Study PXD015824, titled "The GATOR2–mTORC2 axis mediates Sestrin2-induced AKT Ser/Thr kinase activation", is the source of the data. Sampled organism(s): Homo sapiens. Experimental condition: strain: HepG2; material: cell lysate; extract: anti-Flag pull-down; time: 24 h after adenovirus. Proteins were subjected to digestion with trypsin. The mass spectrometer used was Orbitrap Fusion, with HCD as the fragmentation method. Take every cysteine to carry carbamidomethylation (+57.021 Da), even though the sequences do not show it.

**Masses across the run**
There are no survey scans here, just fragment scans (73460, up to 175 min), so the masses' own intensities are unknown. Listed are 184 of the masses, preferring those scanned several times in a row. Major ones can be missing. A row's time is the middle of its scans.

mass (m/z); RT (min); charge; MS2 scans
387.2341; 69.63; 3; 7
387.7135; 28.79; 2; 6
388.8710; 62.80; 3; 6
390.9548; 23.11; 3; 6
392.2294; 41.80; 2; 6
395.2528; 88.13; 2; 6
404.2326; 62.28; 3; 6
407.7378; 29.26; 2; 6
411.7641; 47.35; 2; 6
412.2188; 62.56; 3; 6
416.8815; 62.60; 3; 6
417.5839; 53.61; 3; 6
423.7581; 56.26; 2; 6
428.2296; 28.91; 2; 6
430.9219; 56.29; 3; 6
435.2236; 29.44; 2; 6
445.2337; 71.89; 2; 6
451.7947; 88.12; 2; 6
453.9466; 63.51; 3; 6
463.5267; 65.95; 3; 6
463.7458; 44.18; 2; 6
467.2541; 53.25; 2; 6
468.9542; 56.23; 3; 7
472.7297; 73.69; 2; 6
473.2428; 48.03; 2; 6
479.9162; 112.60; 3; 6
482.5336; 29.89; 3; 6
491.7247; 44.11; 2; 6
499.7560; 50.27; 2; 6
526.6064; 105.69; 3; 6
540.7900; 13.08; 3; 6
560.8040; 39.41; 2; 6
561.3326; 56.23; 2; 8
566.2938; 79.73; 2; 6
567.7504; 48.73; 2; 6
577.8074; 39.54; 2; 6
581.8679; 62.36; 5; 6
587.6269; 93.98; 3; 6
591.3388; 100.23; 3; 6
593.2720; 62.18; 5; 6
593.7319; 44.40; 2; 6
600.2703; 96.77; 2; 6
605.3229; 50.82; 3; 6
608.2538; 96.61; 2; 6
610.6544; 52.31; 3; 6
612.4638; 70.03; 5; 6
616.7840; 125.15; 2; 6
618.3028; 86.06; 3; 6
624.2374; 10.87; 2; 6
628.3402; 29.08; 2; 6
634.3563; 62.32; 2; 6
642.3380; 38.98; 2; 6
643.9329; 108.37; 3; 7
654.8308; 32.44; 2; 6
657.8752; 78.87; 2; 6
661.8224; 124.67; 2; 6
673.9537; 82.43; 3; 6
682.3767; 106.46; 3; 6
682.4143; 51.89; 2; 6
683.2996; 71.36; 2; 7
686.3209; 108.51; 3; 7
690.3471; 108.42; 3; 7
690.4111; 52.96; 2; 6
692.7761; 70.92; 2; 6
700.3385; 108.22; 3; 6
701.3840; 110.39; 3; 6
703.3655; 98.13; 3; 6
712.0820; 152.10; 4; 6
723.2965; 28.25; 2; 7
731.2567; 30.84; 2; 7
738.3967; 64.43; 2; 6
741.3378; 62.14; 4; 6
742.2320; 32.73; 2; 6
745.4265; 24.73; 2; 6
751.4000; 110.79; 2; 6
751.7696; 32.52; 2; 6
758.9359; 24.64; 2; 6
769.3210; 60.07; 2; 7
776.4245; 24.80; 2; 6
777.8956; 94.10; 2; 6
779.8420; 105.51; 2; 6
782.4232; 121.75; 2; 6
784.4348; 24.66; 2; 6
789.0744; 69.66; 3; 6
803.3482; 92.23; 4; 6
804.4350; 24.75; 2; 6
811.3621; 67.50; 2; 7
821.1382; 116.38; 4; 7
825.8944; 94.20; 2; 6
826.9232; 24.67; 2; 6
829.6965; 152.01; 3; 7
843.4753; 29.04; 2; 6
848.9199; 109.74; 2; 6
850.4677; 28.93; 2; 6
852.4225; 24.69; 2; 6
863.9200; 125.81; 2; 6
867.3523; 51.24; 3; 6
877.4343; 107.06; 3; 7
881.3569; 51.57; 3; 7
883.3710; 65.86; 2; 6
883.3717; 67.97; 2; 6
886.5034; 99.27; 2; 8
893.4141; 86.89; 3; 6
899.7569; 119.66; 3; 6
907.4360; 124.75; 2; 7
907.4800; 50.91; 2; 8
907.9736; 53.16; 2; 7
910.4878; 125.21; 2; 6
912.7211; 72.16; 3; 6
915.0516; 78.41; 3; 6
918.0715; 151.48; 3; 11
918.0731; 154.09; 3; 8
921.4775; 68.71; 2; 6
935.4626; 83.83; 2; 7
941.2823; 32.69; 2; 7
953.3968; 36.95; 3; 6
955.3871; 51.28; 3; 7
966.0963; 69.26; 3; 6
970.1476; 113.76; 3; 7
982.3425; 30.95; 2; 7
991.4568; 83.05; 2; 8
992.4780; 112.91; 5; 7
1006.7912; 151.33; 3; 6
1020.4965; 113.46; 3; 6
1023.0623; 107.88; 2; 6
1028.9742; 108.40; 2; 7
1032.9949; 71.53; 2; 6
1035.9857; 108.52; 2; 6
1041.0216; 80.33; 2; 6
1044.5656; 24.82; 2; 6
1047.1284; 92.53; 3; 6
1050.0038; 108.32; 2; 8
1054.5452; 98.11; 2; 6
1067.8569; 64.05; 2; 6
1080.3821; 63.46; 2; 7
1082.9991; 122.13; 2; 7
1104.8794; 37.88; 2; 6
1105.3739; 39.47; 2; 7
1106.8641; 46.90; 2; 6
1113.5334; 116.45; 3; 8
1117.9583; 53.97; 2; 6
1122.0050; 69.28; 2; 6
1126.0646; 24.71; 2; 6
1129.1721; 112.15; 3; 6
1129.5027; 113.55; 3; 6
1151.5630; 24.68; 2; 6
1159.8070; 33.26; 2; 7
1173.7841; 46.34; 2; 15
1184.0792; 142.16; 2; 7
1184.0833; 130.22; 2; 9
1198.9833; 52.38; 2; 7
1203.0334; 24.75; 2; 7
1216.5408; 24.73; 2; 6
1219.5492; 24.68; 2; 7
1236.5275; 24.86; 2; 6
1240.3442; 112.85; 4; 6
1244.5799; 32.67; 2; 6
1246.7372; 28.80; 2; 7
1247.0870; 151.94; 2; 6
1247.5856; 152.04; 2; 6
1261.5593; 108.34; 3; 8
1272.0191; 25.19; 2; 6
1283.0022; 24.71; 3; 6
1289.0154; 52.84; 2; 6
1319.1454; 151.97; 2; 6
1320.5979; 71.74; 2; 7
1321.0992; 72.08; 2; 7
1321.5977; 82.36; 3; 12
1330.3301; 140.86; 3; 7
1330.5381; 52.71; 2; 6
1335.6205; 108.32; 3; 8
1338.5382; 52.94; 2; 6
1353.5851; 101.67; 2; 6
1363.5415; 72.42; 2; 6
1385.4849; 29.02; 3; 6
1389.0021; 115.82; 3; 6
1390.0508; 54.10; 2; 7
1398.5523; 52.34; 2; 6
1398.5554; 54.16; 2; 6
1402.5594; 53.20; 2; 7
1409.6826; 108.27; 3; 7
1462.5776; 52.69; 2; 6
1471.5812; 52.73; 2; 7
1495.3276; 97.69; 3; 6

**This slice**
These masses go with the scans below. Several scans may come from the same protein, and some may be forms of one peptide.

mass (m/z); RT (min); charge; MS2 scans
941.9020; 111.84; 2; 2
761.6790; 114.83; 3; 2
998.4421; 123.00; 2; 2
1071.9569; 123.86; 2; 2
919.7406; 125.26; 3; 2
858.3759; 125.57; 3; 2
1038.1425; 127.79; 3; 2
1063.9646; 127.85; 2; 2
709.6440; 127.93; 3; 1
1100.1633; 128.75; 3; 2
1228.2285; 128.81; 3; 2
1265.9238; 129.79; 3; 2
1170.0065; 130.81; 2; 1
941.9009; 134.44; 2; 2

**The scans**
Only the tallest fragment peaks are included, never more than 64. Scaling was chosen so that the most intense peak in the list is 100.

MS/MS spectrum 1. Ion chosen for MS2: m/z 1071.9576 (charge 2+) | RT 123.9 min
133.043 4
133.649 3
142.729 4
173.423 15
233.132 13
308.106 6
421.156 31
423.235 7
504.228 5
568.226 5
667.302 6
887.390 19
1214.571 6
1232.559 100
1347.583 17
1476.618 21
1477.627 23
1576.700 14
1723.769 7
Best hit: M[+15.9949]LCFVEDPTFGYEDFTR
Probability: 99%
Could also be: n/a
Protein: Sestrin-2 (SESN2, P58004)
Matched peaks:
133.043 4 Imm-C(cam)
133.649 3 n/a
142.729 4 n/a
173.423 15 n/a
233.132 13 a2
308.106 6 int(CF)
421.156 31 b3
423.235 7 y3
504.228 5 b4-CH4SO
568.226 5 b4
667.302 6 n/a
887.390 19 y7
1214.571 6 n/a
1232.559 100 y10
1347.583 17 y11
1476.618 21 b12
1477.627 23 b12 M+1
1576.700 14 n/a
1723.769 7 n/a

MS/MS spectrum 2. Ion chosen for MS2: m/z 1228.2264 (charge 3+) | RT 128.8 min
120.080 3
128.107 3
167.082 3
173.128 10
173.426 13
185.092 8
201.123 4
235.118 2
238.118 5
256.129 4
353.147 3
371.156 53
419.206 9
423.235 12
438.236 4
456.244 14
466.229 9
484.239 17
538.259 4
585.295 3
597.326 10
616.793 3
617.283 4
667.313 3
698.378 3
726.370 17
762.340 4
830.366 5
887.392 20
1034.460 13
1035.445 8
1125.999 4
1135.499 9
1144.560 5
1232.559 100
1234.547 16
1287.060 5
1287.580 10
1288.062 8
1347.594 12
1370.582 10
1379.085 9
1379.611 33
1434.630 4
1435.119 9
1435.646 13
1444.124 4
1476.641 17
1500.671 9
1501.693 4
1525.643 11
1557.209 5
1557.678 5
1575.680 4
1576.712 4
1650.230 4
Relative to scan 1, this peptide measures about 1539.76 Da heavier. The peaks in common include that scan's y3, y7, y10 and y11.
Best hit: VTPSADILEPSPHPDMLCFVEDPTFGYEDFTR
Probability: 85%
Could also be: another sequence or form, 15%
Protein: Sestrin-2 (SESN2, P58004)
Matched peaks:
120.080 3 Imm-F
128.107 3 n/a
167.082 3 int(PS-H2O)
173.128 10 a2
173.426 13 n/a
185.092 8 int(PS)
201.123 4 b2
235.118 2 int(PH)
238.118 5 int(PSA-H2O)
256.129 4 int(PSA)
353.147 3 n/a
371.156 53 int(PSAD)
419.206 9 int(PSPH)
423.235 12 y3
438.236 4 b5-H2O
456.244 14 b5
466.229 9 n/a
484.239 17 int(PSADI)
538.259 4 y4
585.295 3 n/a
597.326 10 int(PSADIL)
616.793 3 y10(2+)
617.283 4 n/a
667.313 3 y5
698.378 3 n/a
726.370 17 n/a
762.340 4 n/a
830.366 5 y6
887.392 20 y7
1034.460 13 y8
1035.445 8 n/a
1125.999 4 n/a
1135.499 9 y9
1144.560 5 n/a
1232.559 100 y10
1234.547 16 n/a
1287.060 5 y21(2+)
1287.580 10 n/a
1288.062 8 n/a
1347.594 12 y11
1370.582 10 y23-NH3(2+)
1379.085 9 y23(2+)
1379.611 33 n/a
1434.630 4 y24-H2O(2+)
1435.119 9 y24-NH3(2+)
1435.646 13 n/a
1444.124 4 n/a
1476.641 17 y12
1500.671 9 n/a
1501.693 4 n/a
1525.643 11 n/a
1557.209 5 n/a
1557.678 5 y13-H2O
1575.680 4 y13
1576.712 4 n/a
1650.230 4 n/a

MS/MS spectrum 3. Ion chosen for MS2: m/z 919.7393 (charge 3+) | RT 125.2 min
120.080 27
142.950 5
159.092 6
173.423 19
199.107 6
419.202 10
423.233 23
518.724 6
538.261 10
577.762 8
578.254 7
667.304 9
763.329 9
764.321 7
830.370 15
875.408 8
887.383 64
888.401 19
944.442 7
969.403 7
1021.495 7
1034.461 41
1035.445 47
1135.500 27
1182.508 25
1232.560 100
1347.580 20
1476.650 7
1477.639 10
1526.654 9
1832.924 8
Against scan 2, this peptide measures about 925.46 Da lighter. The peaks in common include scan 2's y5, y6, y7, y8, y9, y10, y11 and y12.
Best hit: PSPHPDMLCFVEDPTFGYEDFTR
Probability: 99%
Could also be: n/a
Protein: Sestrin-2 (SESN2, P58004)
Matched peaks:
120.080 27 Imm-F
142.950 5 n/a
159.092 6 n/a
173.423 19 n/a
199.107 6 int(PT)
419.202 10 b4
423.233 23 y3
518.724 6 n/a
538.261 10 y4
577.762 8 n/a
578.254 7 n/a
667.304 9 y5
763.329 9 b13(2+)
764.321 7 n/a
830.370 15 y6
875.408 8 b8
887.383 64 y7
888.401 19 n/a
944.442 7 n/a
969.403 7 n/a
1021.495 7 n/a
1034.461 41 y8
1035.445 47 b9
1135.500 27 y9
1182.508 25 b10
1232.560 100 y10
1347.580 20 y11
1476.650 7 y12
1477.639 10 n/a
1526.654 9 n/a
1832.924 8 n/a

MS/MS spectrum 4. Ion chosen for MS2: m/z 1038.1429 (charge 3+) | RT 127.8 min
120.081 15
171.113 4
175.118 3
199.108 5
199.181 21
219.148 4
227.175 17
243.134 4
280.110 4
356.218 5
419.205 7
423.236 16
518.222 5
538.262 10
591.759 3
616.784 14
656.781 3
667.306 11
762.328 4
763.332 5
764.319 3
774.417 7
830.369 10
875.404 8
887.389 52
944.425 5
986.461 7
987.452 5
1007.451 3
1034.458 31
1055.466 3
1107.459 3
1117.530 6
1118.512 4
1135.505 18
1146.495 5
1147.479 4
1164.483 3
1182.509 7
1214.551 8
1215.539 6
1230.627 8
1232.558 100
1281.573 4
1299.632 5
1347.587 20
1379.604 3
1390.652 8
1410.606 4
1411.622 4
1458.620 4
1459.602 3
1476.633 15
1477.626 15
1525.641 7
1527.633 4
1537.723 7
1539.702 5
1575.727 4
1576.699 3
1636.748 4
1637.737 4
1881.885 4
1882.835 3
Compared with scan 3, this peptide measures about 355.21 Da heavier. The peaks in common include that scan's y5, y6, y7, y8, y9, y10, y11 and y12. Moved by the same mass: scan 3's b4 to 774.417 (b7 here), b8 to 1230.627 (b11 here), b9 to 1390.652 (b12 here), b10 to 1537.723 (b13 here).
Best hit: ILEPSPHPDMLCFVEDPTFGYEDFTR
Probability: 99%
Could also be: n/a
Protein: Sestrin-2 (SESN2, P58004)
Matched peaks:
120.081 15 Imm-F
171.113 4 int(PT-CO)
175.118 3 y1
199.108 5 int(PT)
199.181 21 a2
219.148 4 n/a
227.175 17 b2
243.134 4 int(LE)
280.110 4 n/a
356.218 5 b3
419.205 7 int(PSPH)
423.236 16 y3
518.222 5 n/a
538.262 10 y4
591.759 3 n/a
616.784 14 y10(2+)
656.781 3 n/a
667.306 11 y5
762.328 4 n/a
763.332 5 n/a
764.319 3 n/a
774.417 7 b7
830.369 10 y6
875.404 8 n/a
887.389 52 y7
944.425 5 n/a
986.461 7 n/a
987.452 5 n/a
1007.451 3 n/a
1034.458 31 y8
1055.466 3 n/a
1107.459 3 n/a
1117.530 6 b10
1118.512 4 n/a
1135.505 18 y9
1146.495 5 n/a
1147.479 4 n/a
1164.483 3 n/a
1182.509 7 n/a
1214.551 8 y10-H2O
1215.539 6 y10-NH3
1230.627 8 b11
1232.558 100 y10
1281.573 4 n/a
1299.632 5 n/a
1347.587 20 y11
1379.604 3 n/a
1390.652 8 b12
1410.606 4 n/a
1411.622 4 n/a
1458.620 4 y12-H2O
1459.602 3 y12-NH3
1476.633 15 y12
1477.626 15 y12 M+1
1525.641 7 n/a
1527.633 4 n/a
1537.723 7 b13
1539.702 5 n/a
1575.727 4 n/a
1576.699 3 n/a
1636.748 4 n/a
1637.737 4 n/a
1881.885 4 n/a
1882.835 3 n/a

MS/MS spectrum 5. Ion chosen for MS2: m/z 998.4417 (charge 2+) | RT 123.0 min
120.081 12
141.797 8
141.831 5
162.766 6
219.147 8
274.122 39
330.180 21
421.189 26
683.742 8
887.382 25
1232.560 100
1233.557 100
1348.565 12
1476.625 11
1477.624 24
Against scan 3, this peptide measures about 761.33 Da lighter. The peaks in common include scan 3's y7, y10 and y12. Shifted by that mass: that scan's b9 to 274.122 (b2 here), b10 to 421.189 (b3 here).
Best hit: LCFVEDPTFGYEDFTR
Probability: 90%
Could also be: n/a
Protein: Sestrin-2 (SESN2, P58004)
Matched peaks:
120.081 12 Imm-F
141.797 8 n/a
141.831 5 n/a
162.766 6 n/a
219.147 8 n/a
274.122 39 b2
330.180 21 n/a
421.189 26 b3
683.742 8 n/a
887.382 25 y7
1232.560 100 y10
1233.557 100 y10 M+1
1348.565 12 n/a
1476.625 11 y12
1477.624 24 n/a

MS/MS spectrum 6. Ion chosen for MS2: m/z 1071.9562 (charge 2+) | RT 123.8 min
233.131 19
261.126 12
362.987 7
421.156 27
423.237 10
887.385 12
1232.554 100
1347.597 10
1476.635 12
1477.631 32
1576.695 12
Same precursor as scan 1 and at about the same time. Shared peaks include scan 1's b3, b12, y3, y7, y10 and y11.
Best hit: M[+15.9949]LCFVEDPTFGYEDFTR
Probability: 90%
Could also be: n/a
Protein: Sestrin-2 (SESN2, P58004)
Matched peaks:
233.131 19 a2
261.126 12 b2
362.987 7 n/a
421.156 27 b3
423.237 10 y3
887.385 12 y7
1232.554 100 y10
1347.597 10 y11
1476.635 12 b12
1477.631 32 n/a
1576.695 12 n/a

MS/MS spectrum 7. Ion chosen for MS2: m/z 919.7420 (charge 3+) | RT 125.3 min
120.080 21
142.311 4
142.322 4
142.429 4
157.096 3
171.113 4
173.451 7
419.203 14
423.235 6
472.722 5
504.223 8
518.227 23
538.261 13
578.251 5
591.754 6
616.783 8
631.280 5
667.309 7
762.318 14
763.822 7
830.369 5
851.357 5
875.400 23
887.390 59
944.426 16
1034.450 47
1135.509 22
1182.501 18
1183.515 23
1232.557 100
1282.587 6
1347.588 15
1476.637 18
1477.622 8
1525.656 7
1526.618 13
The same precursor as scan 3 and at about the same time. Recurring here: that scan's y5, y6, y7, y8, y9, y10, y11 and y12.
Best hit: PSPHPDMLCFVEDPTFGYEDFTR
Probability: 90%
Could also be: n/a
Protein: Sestrin-2 (SESN2, P58004)
Matched peaks:
120.080 21 Imm-F
142.311 4 n/a
142.322 4 n/a
142.429 4 n/a
157.096 3 a2
171.113 4 n/a
173.451 7 n/a
419.203 14 b4
423.235 6 y3
472.722 5 n/a
504.223 8 n/a
518.227 23 b9(2+)
538.261 13 y4
578.251 5 n/a
591.754 6 b10(2+)
616.783 8 y10(2+)
631.280 5 b6
667.309 7 y5
762.318 14 b7
763.822 7 n/a
830.369 5 y6
851.357 5 n/a
875.400 23 b8
887.390 59 y7
944.426 16 n/a
1034.450 47 y8
1135.509 22 y9
1182.501 18 b10
1183.515 23 n/a
1232.557 100 y10
1282.587 6 n/a
1347.588 15 y11
1476.637 18 y12
1477.622 8 n/a
1525.656 7 b13
1526.618 13 n/a

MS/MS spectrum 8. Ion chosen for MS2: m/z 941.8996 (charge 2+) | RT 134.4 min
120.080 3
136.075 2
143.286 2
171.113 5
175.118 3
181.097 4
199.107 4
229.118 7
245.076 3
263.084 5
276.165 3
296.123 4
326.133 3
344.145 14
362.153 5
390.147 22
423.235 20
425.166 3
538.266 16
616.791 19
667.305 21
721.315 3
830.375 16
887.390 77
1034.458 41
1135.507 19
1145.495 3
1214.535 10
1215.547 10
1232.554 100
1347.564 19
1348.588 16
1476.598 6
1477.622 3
Against scan 5, the neutral mass is about 113.08 Da lighter. Shared peaks include that scan's y7, y10 and y12.
Best hit: CFVEDPTFGYEDFTR
Probability: 99%
Could also be: n/a
Protein: Sestrin-2 (SESN2, P58004)
Matched peaks:
120.080 3 Imm-F
136.075 2 Imm-Y
143.286 2 n/a
171.113 5 int(PT-CO)
175.118 3 y1
181.097 4 int(PT-H2O)
199.107 4 int(PT)
229.118 7 int(VE)
245.076 3 int(ED)
263.084 5 n/a
276.165 3 y2
296.123 4 n/a
326.133 3 int(VED-H2O)
344.145 14 int(VED)
362.153 5 n/a
390.147 22 n/a
423.235 20 y3
425.166 3 n/a
538.266 16 y4
616.791 19 y10(2+)
667.305 21 y5
721.315 3 n/a
830.375 16 y6
887.390 77 y7
1034.458 41 y8
1135.507 19 y9
1145.495 3 n/a
1214.535 10 y10-H2O
1215.547 10 y10-NH3
1232.554 100 y10
1347.564 19 y11
1348.588 16 n/a
1476.598 6 y12
1477.622 3 n/a

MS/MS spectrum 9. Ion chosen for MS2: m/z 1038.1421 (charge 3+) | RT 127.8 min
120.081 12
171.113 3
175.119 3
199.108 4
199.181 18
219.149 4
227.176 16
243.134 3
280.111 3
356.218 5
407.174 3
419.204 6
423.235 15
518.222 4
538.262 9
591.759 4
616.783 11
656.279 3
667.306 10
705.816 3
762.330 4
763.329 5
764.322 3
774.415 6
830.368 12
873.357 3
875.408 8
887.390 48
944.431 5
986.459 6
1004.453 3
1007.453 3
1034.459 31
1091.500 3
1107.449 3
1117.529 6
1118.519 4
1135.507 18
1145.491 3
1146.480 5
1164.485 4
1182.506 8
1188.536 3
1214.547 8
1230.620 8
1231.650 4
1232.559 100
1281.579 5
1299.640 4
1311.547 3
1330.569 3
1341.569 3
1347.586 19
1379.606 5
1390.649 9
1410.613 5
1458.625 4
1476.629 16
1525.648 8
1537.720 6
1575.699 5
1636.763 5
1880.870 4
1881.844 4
Same precursor as scan 4 and at about the same time. Recurring here: scan 4's y6, y7, y8, y9, y10, y10(2+), y11 and y12.
Best hit: ILEPSPHPDMLCFVEDPTFGYEDFTR
Probability: 99%
Could also be: n/a
Protein: Sestrin-2 (SESN2, P58004)
Matched peaks:
120.081 12 Imm-F
171.113 3 int(PT-CO)
175.119 3 y1
199.108 4 int(PT)
199.181 18 a2
219.149 4 n/a
227.176 16 b2
243.134 3 int(LE)
280.111 3 n/a
356.218 5 b3
407.174 3 y6-NH3(2+)
419.204 6 int(PSPH)
423.235 15 y3
518.222 4 n/a
538.262 9 y4
591.759 4 n/a
616.783 11 y10(2+)
656.279 3 n/a
667.306 10 y5
705.816 3 n/a
762.330 4 n/a
763.329 5 n/a
764.322 3 n/a
774.415 6 b7
830.368 12 y6
873.357 3 n/a
875.408 8 n/a
887.390 48 y7
944.431 5 n/a
986.459 6 n/a
1004.453 3 n/a
1007.453 3 n/a
1034.459 31 y8
1091.500 3 n/a
1107.449 3 n/a
1117.529 6 b10
1118.519 4 n/a
1135.507 18 y9
1145.491 3 n/a
1146.480 5 n/a
1164.485 4 n/a
1182.506 8 n/a
1188.536 3 n/a
1214.547 8 y10-H2O
1230.620 8 b11
1231.650 4 n/a
1232.559 100 y10
1281.579 5 n/a
1299.640 4 n/a
1311.547 3 n/a
1330.569 3 y22(2+)
1341.569 3 n/a
1347.586 19 y11
1379.606 5 n/a
1390.649 9 b12
1410.613 5 n/a
1458.625 4 y12-H2O
1476.629 16 y12
1525.648 8 n/a
1537.720 6 b13
1575.699 5 y13
1636.763 5 n/a
1880.870 4 b16
1881.844 4 n/a

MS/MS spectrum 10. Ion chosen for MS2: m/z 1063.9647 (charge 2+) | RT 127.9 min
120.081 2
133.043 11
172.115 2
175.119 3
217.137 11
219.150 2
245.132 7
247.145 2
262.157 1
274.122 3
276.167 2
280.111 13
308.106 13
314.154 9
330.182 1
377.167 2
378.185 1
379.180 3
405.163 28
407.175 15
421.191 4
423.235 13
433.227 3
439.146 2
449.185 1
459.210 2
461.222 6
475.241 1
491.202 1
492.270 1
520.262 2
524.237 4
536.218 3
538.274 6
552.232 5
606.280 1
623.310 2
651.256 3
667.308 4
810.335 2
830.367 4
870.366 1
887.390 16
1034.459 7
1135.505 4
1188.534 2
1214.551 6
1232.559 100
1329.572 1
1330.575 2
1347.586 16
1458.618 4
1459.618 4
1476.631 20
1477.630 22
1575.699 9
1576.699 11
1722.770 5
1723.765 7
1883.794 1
Against scan 6, the neutral mass is about 15.98 Da lighter. Shared peaks include scan 6's y3, y7, y10 and y11. Moved by the same mass: scan 6's b3 to 405.163.
Best hit: MLCFVEDPTFGYEDFTR
Probability: 99%
Could also be: n/a
Protein: Sestrin-2 (SESN2, P58004)
Matched peaks:
120.081 2 Imm-F
133.043 11 Imm-C(cam)
172.115 2 n/a
175.119 3 y1
217.137 11 a2
219.150 2 int(FV-CO)
245.132 7 b2
247.145 2 int(FV)
262.157 1 n/a
274.122 3 int(LC)
276.167 2 y2
280.111 13 int(CF-CO)
308.106 13 int(CF)
314.154 9 n/a
330.182 1 n/a
377.167 2 a3
378.185 1 n/a
379.180 3 n/a
405.163 28 b3
407.175 15 int(CFV)
421.191 4 int(LCF)
423.235 13 y3
433.227 3 n/a
439.146 2 n/a
449.185 1 n/a
459.210 2 n/a
461.222 6 n/a
475.241 1 n/a
491.202 1 n/a
492.270 1 n/a
520.262 2 int(LCFV)
524.237 4 a4
536.218 3 int(CFVE)
538.274 6 n/a
552.232 5 b4
606.280 1 n/a
623.310 2 n/a
651.256 3 n/a
667.308 4 y5
810.335 2 n/a
830.367 4 y6
870.366 1 y7-NH3
887.390 16 y7
1034.459 7 y8
1135.505 4 y9
1188.534 2 n/a
1214.551 6 y10-H2O
1232.559 100 y10
1329.572 1 y11-H2O
1330.575 2 n/a
1347.586 16 y11
1458.618 4 y12-H2O
1459.618 4 y12-H2O M+1
1476.631 20 y12
1477.630 22 y12 M+1
1575.699 9 y13
1576.699 11 y13 M+1
1722.770 5 y14
1723.765 7 y14 M+1
1883.794 1 n/a

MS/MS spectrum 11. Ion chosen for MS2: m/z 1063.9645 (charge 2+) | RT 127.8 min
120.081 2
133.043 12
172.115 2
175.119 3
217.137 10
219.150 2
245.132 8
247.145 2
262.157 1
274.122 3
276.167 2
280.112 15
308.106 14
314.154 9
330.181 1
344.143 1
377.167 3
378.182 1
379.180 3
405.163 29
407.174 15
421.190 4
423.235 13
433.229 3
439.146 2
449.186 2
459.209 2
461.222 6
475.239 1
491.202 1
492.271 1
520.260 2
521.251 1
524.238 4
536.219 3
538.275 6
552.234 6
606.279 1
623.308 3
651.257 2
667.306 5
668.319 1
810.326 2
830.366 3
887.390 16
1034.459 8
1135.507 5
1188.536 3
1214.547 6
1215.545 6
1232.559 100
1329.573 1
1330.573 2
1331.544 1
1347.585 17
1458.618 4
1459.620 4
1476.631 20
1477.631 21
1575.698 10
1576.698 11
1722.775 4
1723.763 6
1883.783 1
The same precursor as scan 10 and at about the same time. The peaks in common include that scan's y7, y8, y9, y10, y11, y12, y13 and y14.
Best hit: MLCFVEDPTFGYEDFTR
Probability: 99%
Could also be: n/a
Protein: Sestrin-2 (SESN2, P58004)
Matched peaks:
120.081 2 Imm-F
133.043 12 Imm-C(cam)
172.115 2 n/a
175.119 3 y1
217.137 10 a2
219.150 2 int(FV-CO)
245.132 8 b2
247.145 2 int(FV)
262.157 1 n/a
274.122 3 int(LC)
276.167 2 y2
280.112 15 int(CF-CO)
308.106 14 int(CF)
314.154 9 n/a
330.181 1 n/a
344.143 1 int(VED)
377.167 3 a3
378.182 1 n/a
379.180 3 n/a
405.163 29 b3
407.174 15 int(CFV)
421.190 4 int(LCF)
423.235 13 y3
433.229 3 n/a
439.146 2 n/a
449.186 2 n/a
459.209 2 n/a
461.222 6 n/a
475.239 1 n/a
491.202 1 n/a
492.271 1 n/a
520.260 2 int(LCFV)
521.251 1 n/a
524.238 4 a4
536.219 3 int(CFVE)
538.275 6 n/a
552.234 6 b4
606.279 1 n/a
623.308 3 n/a
651.257 2 n/a
667.306 5 y5
668.319 1 n/a
810.326 2 n/a
830.366 3 y6
887.390 16 y7
1034.459 8 y8
1135.507 5 y9
1188.536 3 n/a
1214.547 6 y10-H2O
1215.545 6 y10-H2O M+1
1232.559 100 y10
1329.573 1 y11-H2O
1330.573 2 y11-H2O M+1
1331.544 1 n/a
1347.585 17 y11
1458.618 4 y12-H2O
1459.620 4 y12-H2O M+1
1476.631 20 y12
1477.631 21 y12 M+1
1575.698 10 y13
1576.698 11 y13 M+1
1722.775 4 y14
1723.763 6 n/a
1883.783 1 n/a

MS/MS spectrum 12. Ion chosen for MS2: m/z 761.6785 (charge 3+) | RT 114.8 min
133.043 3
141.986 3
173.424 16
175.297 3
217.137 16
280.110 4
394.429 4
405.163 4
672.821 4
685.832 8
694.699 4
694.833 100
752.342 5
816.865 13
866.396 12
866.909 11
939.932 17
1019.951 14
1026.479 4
Best hit: MLCFVEDPTFGYEDFTRR
Probability: 90%
Could also be: n/a
Protein: Sestrin-2 (SESN2, P58004)
Matched peaks:
133.043 3 Imm-C(cam)
141.986 3 n/a
173.424 16 n/a
175.297 3 n/a
217.137 16 a2
280.110 4 n/a
394.429 4 n/a
405.163 4 b3
672.821 4 n/a
685.832 8 y11-H2O(2+)
694.699 4 n/a
694.833 100 y11(2+)
752.342 5 y12(2+)
816.865 13 y13(2+)
866.396 12 y14(2+)
866.909 11 n/a
939.932 17 y15(2+)
1019.951 14 y16(2+)
1026.479 4 y8-NH3

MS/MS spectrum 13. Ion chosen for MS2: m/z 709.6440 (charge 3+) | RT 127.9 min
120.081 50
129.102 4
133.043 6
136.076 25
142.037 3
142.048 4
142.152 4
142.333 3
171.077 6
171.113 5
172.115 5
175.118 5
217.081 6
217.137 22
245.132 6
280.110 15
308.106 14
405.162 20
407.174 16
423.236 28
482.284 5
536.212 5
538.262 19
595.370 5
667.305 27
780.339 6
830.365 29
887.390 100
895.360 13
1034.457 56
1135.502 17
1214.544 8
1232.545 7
The same neutral mass as scan 11, at another charge and at about the same time. The peaks in common include scan 11's y1, y3, y5, y6, y7, y8, y9 and y10.
Best hit: MLCFVEDPTFGYEDFTR
Probability: 99%
Could also be: n/a
Protein: Sestrin-2 (SESN2, P58004)
Matched peaks:
120.081 50 Imm-F
129.102 4 n/a
133.043 6 Imm-C(cam)
136.076 25 Imm-Y
142.037 3 n/a
142.048 4 n/a
142.152 4 n/a
142.333 3 n/a
171.077 6 n/a
171.113 5 n/a
172.115 5 n/a
175.118 5 y1
217.081 6 n/a
217.137 22 a2
245.132 6 b2
280.110 15 int(CF-CO)
308.106 14 int(CF)
405.162 20 b3
407.174 16 y6-NH3(2+)
423.236 28 y3
482.284 5 n/a
536.212 5 int(CFVE)
538.262 19 y4
595.370 5 n/a
667.305 27 y5
780.339 6 b6
830.365 29 y6
887.390 100 y7
895.360 13 b7
1034.457 56 y8
1135.502 17 y9
1214.544 8 y10-H2O
1232.545 7 y10

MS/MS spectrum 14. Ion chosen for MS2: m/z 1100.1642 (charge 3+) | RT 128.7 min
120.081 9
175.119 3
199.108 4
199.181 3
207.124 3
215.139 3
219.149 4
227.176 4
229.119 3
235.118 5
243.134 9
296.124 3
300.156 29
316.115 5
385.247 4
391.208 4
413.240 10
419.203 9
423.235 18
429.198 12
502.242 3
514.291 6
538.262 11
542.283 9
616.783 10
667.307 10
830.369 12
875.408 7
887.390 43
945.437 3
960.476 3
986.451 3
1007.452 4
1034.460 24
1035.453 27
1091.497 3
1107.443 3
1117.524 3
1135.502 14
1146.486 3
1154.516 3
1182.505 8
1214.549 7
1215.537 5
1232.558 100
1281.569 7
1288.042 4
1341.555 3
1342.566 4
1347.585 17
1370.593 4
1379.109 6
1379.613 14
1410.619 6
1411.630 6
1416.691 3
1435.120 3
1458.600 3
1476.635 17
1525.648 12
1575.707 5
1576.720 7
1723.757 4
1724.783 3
Against scan 4, the neutral mass is about 186.06 Da heavier. Shared peaks include that scan's y6, y7, y8, y9, y10, y10(2+), y11 and y12. Shifted by that mass: that scan's b2 to 413.240 (b4 here), b3 to 542.283 (b5 here), b7 to 960.476 (b9 here), b11 to 1416.691 (b13 here), b12 to 1576.720 (b14 here).
Best hit: ADILEPSPHPDMLCFVEDPTFGYEDFTR
Probability: 99%
Could also be: n/a
Protein: Sestrin-2 (SESN2, P58004)
Matched peaks:
120.081 9 Imm-F
175.119 3 y1
199.108 4 int(PT)
199.181 3 int(IL-CO)
207.124 3 int(PH-CO)
215.139 3 int(LE-CO)
219.149 4 n/a
227.176 4 int(IL)
229.119 3 int(DI)
235.118 5 int(PH)
243.134 9 int(LE)
296.124 3 n/a
300.156 29 b3
316.115 5 n/a
385.247 4 a4
391.208 4 n/a
413.240 10 b4
419.203 9 int(PSPH)
423.235 18 y3
429.198 12 n/a
502.242 3 n/a
514.291 6 a5
538.262 11 y4
542.283 9 b5
616.783 10 y10(2+)
667.307 10 y5
830.369 12 y6
875.408 7 n/a
887.390 43 y7
945.437 3 n/a
960.476 3 b9
986.451 3 n/a
1007.452 4 n/a
1034.460 24 y8
1035.453 27 n/a
1091.497 3 n/a
1107.443 3 n/a
1117.524 3 n/a
1135.502 14 y9
1146.486 3 n/a
1154.516 3 n/a
1182.505 8 n/a
1214.549 7 y10-H2O
1215.537 5 y10-NH3
1232.558 100 y10
1281.569 7 n/a
1288.042 4 n/a
1341.555 3 n/a
1342.566 4 n/a
1347.585 17 y11
1370.593 4 y23-NH3(2+)
1379.109 6 y23(2+)
1379.613 14 y23(2+) M+1
1410.619 6 n/a
1411.630 6 n/a
1416.691 3 b13
1435.120 3 y24-NH3(2+)
1458.600 3 n/a
1476.635 17 y12
1525.648 12 n/a
1575.707 5 y13
1576.720 7 b14
1723.757 4 n/a
1724.783 3 n/a

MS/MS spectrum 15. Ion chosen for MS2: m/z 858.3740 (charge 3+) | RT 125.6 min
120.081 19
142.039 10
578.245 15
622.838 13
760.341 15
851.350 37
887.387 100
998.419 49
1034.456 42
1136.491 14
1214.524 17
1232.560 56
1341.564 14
Against scan 3, this peptide measures about 184.10 Da lighter. Shared peaks include that scan's y7, y8 and y10. Moved by the same mass: that scan's b9 to 851.350 (b7 here), b10 to 998.419 (b8 here).
Best hit: PHPDMLCFVEDPTFGYEDFTR
Probability: 90%
Could also be: n/a
Protein: Sestrin-2 (SESN2, P58004)
Matched peaks:
120.081 19 Imm-F
142.039 10 n/a
578.245 15 b5
622.838 13 n/a
760.341 15 n/a
851.350 37 b7
887.387 100 y7
998.419 49 b8
1034.456 42 y8
1136.491 14 n/a
1214.524 17 n/a
1232.560 56 y10
1341.564 14 b11

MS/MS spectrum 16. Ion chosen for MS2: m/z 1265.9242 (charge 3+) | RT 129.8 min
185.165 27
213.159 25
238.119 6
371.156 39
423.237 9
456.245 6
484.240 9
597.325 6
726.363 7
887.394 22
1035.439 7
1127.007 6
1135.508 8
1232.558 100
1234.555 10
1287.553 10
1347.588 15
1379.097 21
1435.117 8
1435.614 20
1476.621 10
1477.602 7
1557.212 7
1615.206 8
Relative to scan 2, the neutral mass is about 113.09 Da heavier. Shared peaks include that scan's y3, y7, y9, y10, y11, y12 and y23(2+).
Best hit: LVTPSADILEPSPHPDMLCFVEDPTFGYEDFTR
Probability: 90%
Could also be: n/a
Protein: Sestrin-2 (SESN2, P58004)
Matched peaks:
185.165 27 a2
213.159 25 b2
238.119 6 n/a
371.156 39 int(PSAD)
423.237 9 y3
456.245 6 n/a
484.240 9 int(PSADI)
597.325 6 int(PSADIL)
726.363 7 n/a
887.394 22 y7
1035.439 7 n/a
1127.007 6 n/a
1135.508 8 y9
1232.558 100 y10
1234.555 10 n/a
1287.553 10 n/a
1347.588 15 y11
1379.097 21 y23(2+)
1435.117 8 y24-NH3(2+)
1435.614 20 y24-NH3(2+) M+1
1476.621 10 y12
1477.602 7 n/a
1557.212 7 n/a
1615.206 8 n/a

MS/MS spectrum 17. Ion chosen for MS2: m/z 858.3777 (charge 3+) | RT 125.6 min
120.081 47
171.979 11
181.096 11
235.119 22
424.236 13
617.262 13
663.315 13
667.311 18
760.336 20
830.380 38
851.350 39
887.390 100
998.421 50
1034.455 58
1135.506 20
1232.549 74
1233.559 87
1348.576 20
Same precursor as scan 15 and at about the same time. The peaks in common include scan 15's b7, b8, y7, y8 and y10.
Best hit: PHPDMLCFVEDPTFGYEDFTR
Probability: 90%
Could also be: n/a
Protein: Sestrin-2 (SESN2, P58004)
Matched peaks:
120.081 47 Imm-F
171.979 11 n/a
181.096 11 n/a
235.119 22 b2
424.236 13 n/a
617.262 13 n/a
663.315 13 n/a
667.311 18 y5
760.336 20 n/a
830.380 38 n/a
851.350 39 b7
887.390 100 y7
998.421 50 b8
1034.455 58 y8
1135.506 20 y9
1232.549 74 y10
1233.559 87 y10 M+1
1348.576 20 n/a

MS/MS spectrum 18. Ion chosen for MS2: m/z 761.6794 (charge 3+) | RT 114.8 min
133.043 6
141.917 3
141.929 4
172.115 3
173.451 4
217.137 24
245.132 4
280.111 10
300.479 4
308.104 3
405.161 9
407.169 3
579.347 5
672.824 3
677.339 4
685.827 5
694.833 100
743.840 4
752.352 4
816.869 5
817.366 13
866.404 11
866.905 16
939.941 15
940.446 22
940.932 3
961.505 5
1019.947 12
The same precursor as scan 12 and at about the same time. Shared peaks include scan 12's b3, y11(2+), y12(2+), y13(2+), y14(2+), y15(2+) and y16(2+).
Best hit: MLCFVEDPTFGYEDFTRR
Probability: 90%
Could also be: n/a
Protein: Sestrin-2 (SESN2, P58004)
Matched peaks:
133.043 6 Imm-C(cam)
141.917 3 n/a
141.929 4 n/a
172.115 3 n/a
173.451 4 n/a
217.137 24 a2
245.132 4 b2
280.111 10 int(CF-CO)
300.479 4 n/a
308.104 3 int(CF)
405.161 9 b3
407.169 3 n/a
579.347 5 y4
672.824 3 n/a
677.339 4 y5-NH3
685.827 5 y11-H2O(2+)
694.833 100 y11(2+)
743.840 4 y12-NH3(2+)
752.352 4 y12(2+)
816.869 5 y13(2+)
817.366 13 n/a
866.404 11 y14(2+)
866.905 16 y14(2+) M+1
939.941 15 y15(2+)
940.446 22 y15(2+) M+1
940.932 3 n/a
961.505 5 n/a
1019.947 12 y16(2+)

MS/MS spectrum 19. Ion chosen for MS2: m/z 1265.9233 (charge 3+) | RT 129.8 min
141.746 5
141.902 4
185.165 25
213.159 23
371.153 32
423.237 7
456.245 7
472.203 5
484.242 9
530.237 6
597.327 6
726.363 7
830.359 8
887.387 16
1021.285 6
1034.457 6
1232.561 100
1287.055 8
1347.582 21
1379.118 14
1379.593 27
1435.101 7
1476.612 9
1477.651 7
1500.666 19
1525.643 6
The same precursor as scan 16 and at about the same time. Shared peaks include that scan's b2, y3, y7, y10, y11, y12 and y23(2+).
Best hit: LVTPSADILEPSPHPDMLCFVEDPTFGYEDFTR
Probability: 90%
Could also be: n/a
Protein: Sestrin-2 (SESN2, P58004)
Matched peaks:
141.746 5 n/a
141.902 4 n/a
185.165 25 a2
213.159 23 b2
371.153 32 int(PSAD)
423.237 7 y3
456.245 7 n/a
472.203 5 n/a
484.242 9 int(PSADI)
530.237 6 n/a
597.327 6 int(PSADIL)
726.363 7 n/a
830.359 8 y6
887.387 16 y7
1021.285 6 n/a
1034.457 6 y8
1232.561 100 y10
1287.055 8 y21(2+)
1347.582 21 y11
1379.118 14 y23(2+)
1379.593 27 n/a
1435.101 7 y24-NH3(2+)
1476.612 9 y12
1477.651 7 n/a
1500.666 19 n/a
1525.643 6 n/a

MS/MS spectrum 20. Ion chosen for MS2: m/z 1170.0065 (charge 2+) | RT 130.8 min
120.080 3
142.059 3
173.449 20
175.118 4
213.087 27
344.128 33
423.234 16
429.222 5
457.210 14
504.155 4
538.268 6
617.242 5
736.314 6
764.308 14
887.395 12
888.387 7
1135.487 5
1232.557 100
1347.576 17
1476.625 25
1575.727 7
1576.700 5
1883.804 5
Against scan 10, this peptide measures about 212.08 Da heavier. Shared peaks include scan 10's y1, y3, y7, y9, y10, y11 and y12. Moved by the same mass: that scan's b2 to 457.210 (b4 here), b3 to 617.242 (b5 here), b4 to 764.308 (b6 here).
Best hit: PDMLCFVEDPTFGYEDFTR
Probability: 99%
Could also be: n/a
Protein: Sestrin-2 (SESN2, P58004)
Matched peaks:
120.080 3 Imm-F
142.059 3 n/a
173.449 20 n/a
175.118 4 y1
213.087 27 b2
344.128 33 b3
423.234 16 y3
429.222 5 n/a
457.210 14 b4
504.155 4 n/a
538.268 6 y4
617.242 5 b5
736.314 6 a6
764.308 14 b6
887.395 12 y7
888.387 7 n/a
1135.487 5 y9
1232.557 100 y10
1347.576 17 y11
1476.625 25 y12
1575.727 7 n/a
1576.700 5 n/a
1883.804 5 n/a

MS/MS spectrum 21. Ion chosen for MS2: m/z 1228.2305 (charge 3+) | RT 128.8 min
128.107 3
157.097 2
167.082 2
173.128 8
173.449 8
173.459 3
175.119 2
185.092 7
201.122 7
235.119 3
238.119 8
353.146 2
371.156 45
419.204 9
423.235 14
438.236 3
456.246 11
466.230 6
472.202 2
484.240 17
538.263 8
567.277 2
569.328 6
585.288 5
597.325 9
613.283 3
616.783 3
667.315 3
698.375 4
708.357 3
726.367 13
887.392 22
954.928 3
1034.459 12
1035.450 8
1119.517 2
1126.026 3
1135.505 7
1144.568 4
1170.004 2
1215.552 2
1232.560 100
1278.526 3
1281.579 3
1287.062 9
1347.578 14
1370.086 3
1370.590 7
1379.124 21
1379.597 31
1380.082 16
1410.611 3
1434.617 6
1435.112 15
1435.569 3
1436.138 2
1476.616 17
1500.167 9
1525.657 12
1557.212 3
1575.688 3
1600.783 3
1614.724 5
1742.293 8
Same precursor as scan 2 and at about the same time. Shared peaks include that scan's y8, y9, y10, y10(2+), y11, y12, y13 and y21(2+).
Best hit: VTPSADILEPSPHPDMLCFVEDPTFGYEDFTR
Probability: 98%
Could also be: n/a
Protein: Sestrin-2 (SESN2, P58004)
Matched peaks:
128.107 3 n/a
157.097 2 int(PS-CO)
167.082 2 int(PS-H2O)
173.128 8 a2
173.449 8 n/a
173.459 3 n/a
175.119 2 y1
185.092 7 int(PS)
201.122 7 b2
235.119 3 int(PH)
238.119 8 n/a
353.146 2 n/a
371.156 45 int(PSAD)
419.204 9 int(PSPH)
423.235 14 y3
438.236 3 b5-H2O
456.246 11 b5
466.230 6 n/a
472.202 2 n/a
484.240 17 int(PSADI)
538.263 8 y4
567.277 2 n/a
569.328 6 n/a
585.288 5 n/a
597.325 9 int(PSADIL)
613.283 3 n/a
616.783 3 y10(2+)
667.315 3 n/a
698.375 4 n/a
708.357 3 n/a
726.367 13 n/a
887.392 22 y7
954.928 3 n/a
1034.459 12 y8
1035.450 8 n/a
1119.517 2 n/a
1126.026 3 n/a
1135.505 7 y9
1144.568 4 n/a
1170.004 2 y19(2+)
1215.552 2 n/a
1232.560 100 y10
1278.526 3 n/a
1281.579 3 n/a
1287.062 9 y21(2+)
1347.578 14 y11
1370.086 3 y23-H2O(2+)
1370.590 7 y23-NH3(2+)
1379.124 21 n/a
1379.597 31 n/a
1380.082 16 n/a
1410.611 3 n/a
1434.617 6 y24-H2O(2+)
1435.112 15 y24-NH3(2+)
1435.569 3 n/a
1436.138 2 n/a
1476.616 17 y12
1500.167 9 y25(2+)
1525.657 12 n/a
1557.212 3 n/a
1575.688 3 y13
1600.783 3 n/a
1614.724 5 n/a
1742.293 8 n/a

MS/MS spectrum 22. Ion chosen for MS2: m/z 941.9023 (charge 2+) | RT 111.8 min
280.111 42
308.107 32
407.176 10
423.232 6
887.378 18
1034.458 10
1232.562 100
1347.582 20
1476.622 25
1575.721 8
The same precursor as scan 8, but 23 min earlier. Recurring here: scan 8's y3, y7, y8, y10, y11 and y12.
Best hit: CFVEDPTFGYEDFTR
Probability: 99%
Could also be: n/a
Protein: Sestrin-2 (SESN2, P58004)
Matched peaks:
280.111 42 a2
308.107 32 b2
407.176 10 b3
423.232 6 y3
887.378 18 y7
1034.458 10 y8
1232.562 100 y10
1347.582 20 y11
1476.622 25 y12
1575.721 8 y13

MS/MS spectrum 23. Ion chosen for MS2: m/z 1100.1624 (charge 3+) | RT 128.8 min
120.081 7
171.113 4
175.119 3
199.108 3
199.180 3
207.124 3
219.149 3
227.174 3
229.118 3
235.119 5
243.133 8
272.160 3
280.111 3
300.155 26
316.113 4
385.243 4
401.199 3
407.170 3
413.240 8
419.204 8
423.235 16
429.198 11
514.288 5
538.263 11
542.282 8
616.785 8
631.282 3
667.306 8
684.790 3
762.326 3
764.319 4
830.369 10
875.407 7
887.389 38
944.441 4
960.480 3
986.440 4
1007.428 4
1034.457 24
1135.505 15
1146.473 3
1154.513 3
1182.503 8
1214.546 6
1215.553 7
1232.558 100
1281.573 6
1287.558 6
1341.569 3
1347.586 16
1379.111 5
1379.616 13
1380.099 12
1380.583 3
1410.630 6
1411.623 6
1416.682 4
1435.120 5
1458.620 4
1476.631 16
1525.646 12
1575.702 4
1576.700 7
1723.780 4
The same precursor as scan 14 and at about the same time. Recurring here: that scan's y8, y9, y10, y10(2+), y11, y12, y13 and y23(2+).
Best hit: ADILEPSPHPDMLCFVEDPTFGYEDFTR
Probability: 99%
Could also be: n/a
Protein: Sestrin-2 (SESN2, P58004)
Matched peaks:
120.081 7 Imm-F
171.113 4 int(PT-CO)
175.119 3 y1
199.108 3 int(PT)
199.180 3 int(IL-CO)
207.124 3 int(PH-CO)
219.149 3 n/a
227.174 3 int(IL)
229.118 3 int(DI)
235.119 5 int(PH)
243.133 8 int(LE)
272.160 3 a3
280.111 3 n/a
300.155 26 b3
316.113 4 n/a
385.243 4 a4
401.199 3 n/a
407.170 3 y6-NH3(2+)
413.240 8 b4
419.204 8 int(PSPH)
423.235 16 y3
429.198 11 n/a
514.288 5 a5
538.263 11 y4
542.282 8 b5
616.785 8 y10(2+)
631.282 3 int(PSPHPD)
667.306 8 y5
684.790 3 n/a
762.326 3 n/a
764.319 4 n/a
830.369 10 y6
875.407 7 n/a
887.389 38 y7
944.441 4 n/a
960.480 3 b9
986.440 4 n/a
1007.428 4 n/a
1034.457 24 y8
1135.505 15 y9
1146.473 3 n/a
1154.513 3 n/a
1182.503 8 n/a
1214.546 6 y10-H2O
1215.553 7 y10-H2O M+1
1232.558 100 y10
1281.573 6 n/a
1287.558 6 n/a
1341.569 3 n/a
1347.586 16 y11
1379.111 5 y23(2+)
1379.616 13 y23(2+) M+1
1380.099 12 n/a
1380.583 3 n/a
1410.630 6 n/a
1411.623 6 n/a
1416.682 4 b13
1435.120 5 y24-NH3(2+)
1458.620 4 y12-H2O
1476.631 16 y12
1525.646 12 n/a
1575.702 4 y13
1576.700 7 y13 M+1
1723.780 4 b15

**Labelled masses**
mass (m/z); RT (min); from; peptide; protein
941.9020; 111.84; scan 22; CFVEDPTFGYEDFTR; SESN2
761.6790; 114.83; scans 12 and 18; MLCFVEDPTFGYEDFTRR; SESN2
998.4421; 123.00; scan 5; LCFVEDPTFGYEDFTR; SESN2
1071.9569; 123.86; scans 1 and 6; M[+15.9949]LCFVEDPTFGYEDFTR; SESN2
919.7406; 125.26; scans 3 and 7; PSPHPDMLCFVEDPTFGYEDFTR; SESN2
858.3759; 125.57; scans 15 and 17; PHPDMLCFVEDPTFGYEDFTR; SESN2
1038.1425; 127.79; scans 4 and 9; ILEPSPHPDMLCFVEDPTFGYEDFTR; SESN2
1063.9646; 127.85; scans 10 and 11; MLCFVEDPTFGYEDFTR; SESN2
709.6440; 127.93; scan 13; MLCFVEDPTFGYEDFTR; SESN2
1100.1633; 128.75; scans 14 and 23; ADILEPSPHPDMLCFVEDPTFGYEDFTR; SESN2
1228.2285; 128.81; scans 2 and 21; VTPSADILEPSPHPDMLCFVEDPTFGYEDFTR; SESN2
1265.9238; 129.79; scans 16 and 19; LVTPSADILEPSPHPDMLCFVEDPTFGYEDFTR; SESN2
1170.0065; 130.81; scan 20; PDMLCFVEDPTFGYEDFTR; SESN2
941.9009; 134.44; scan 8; CFVEDPTFGYEDFTR; SESN2

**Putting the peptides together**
- Scans 1, 2, 3, 4, 5, 6, 7, 8, 9, 10, 11, 12, 13, 14, 15, 16, 17, 18, 19, 20, 21, 22 and 23: 11 peptides of Sestrin-2 (SESN2, P58004). These scans cover residues 296-329 of its 480 residues.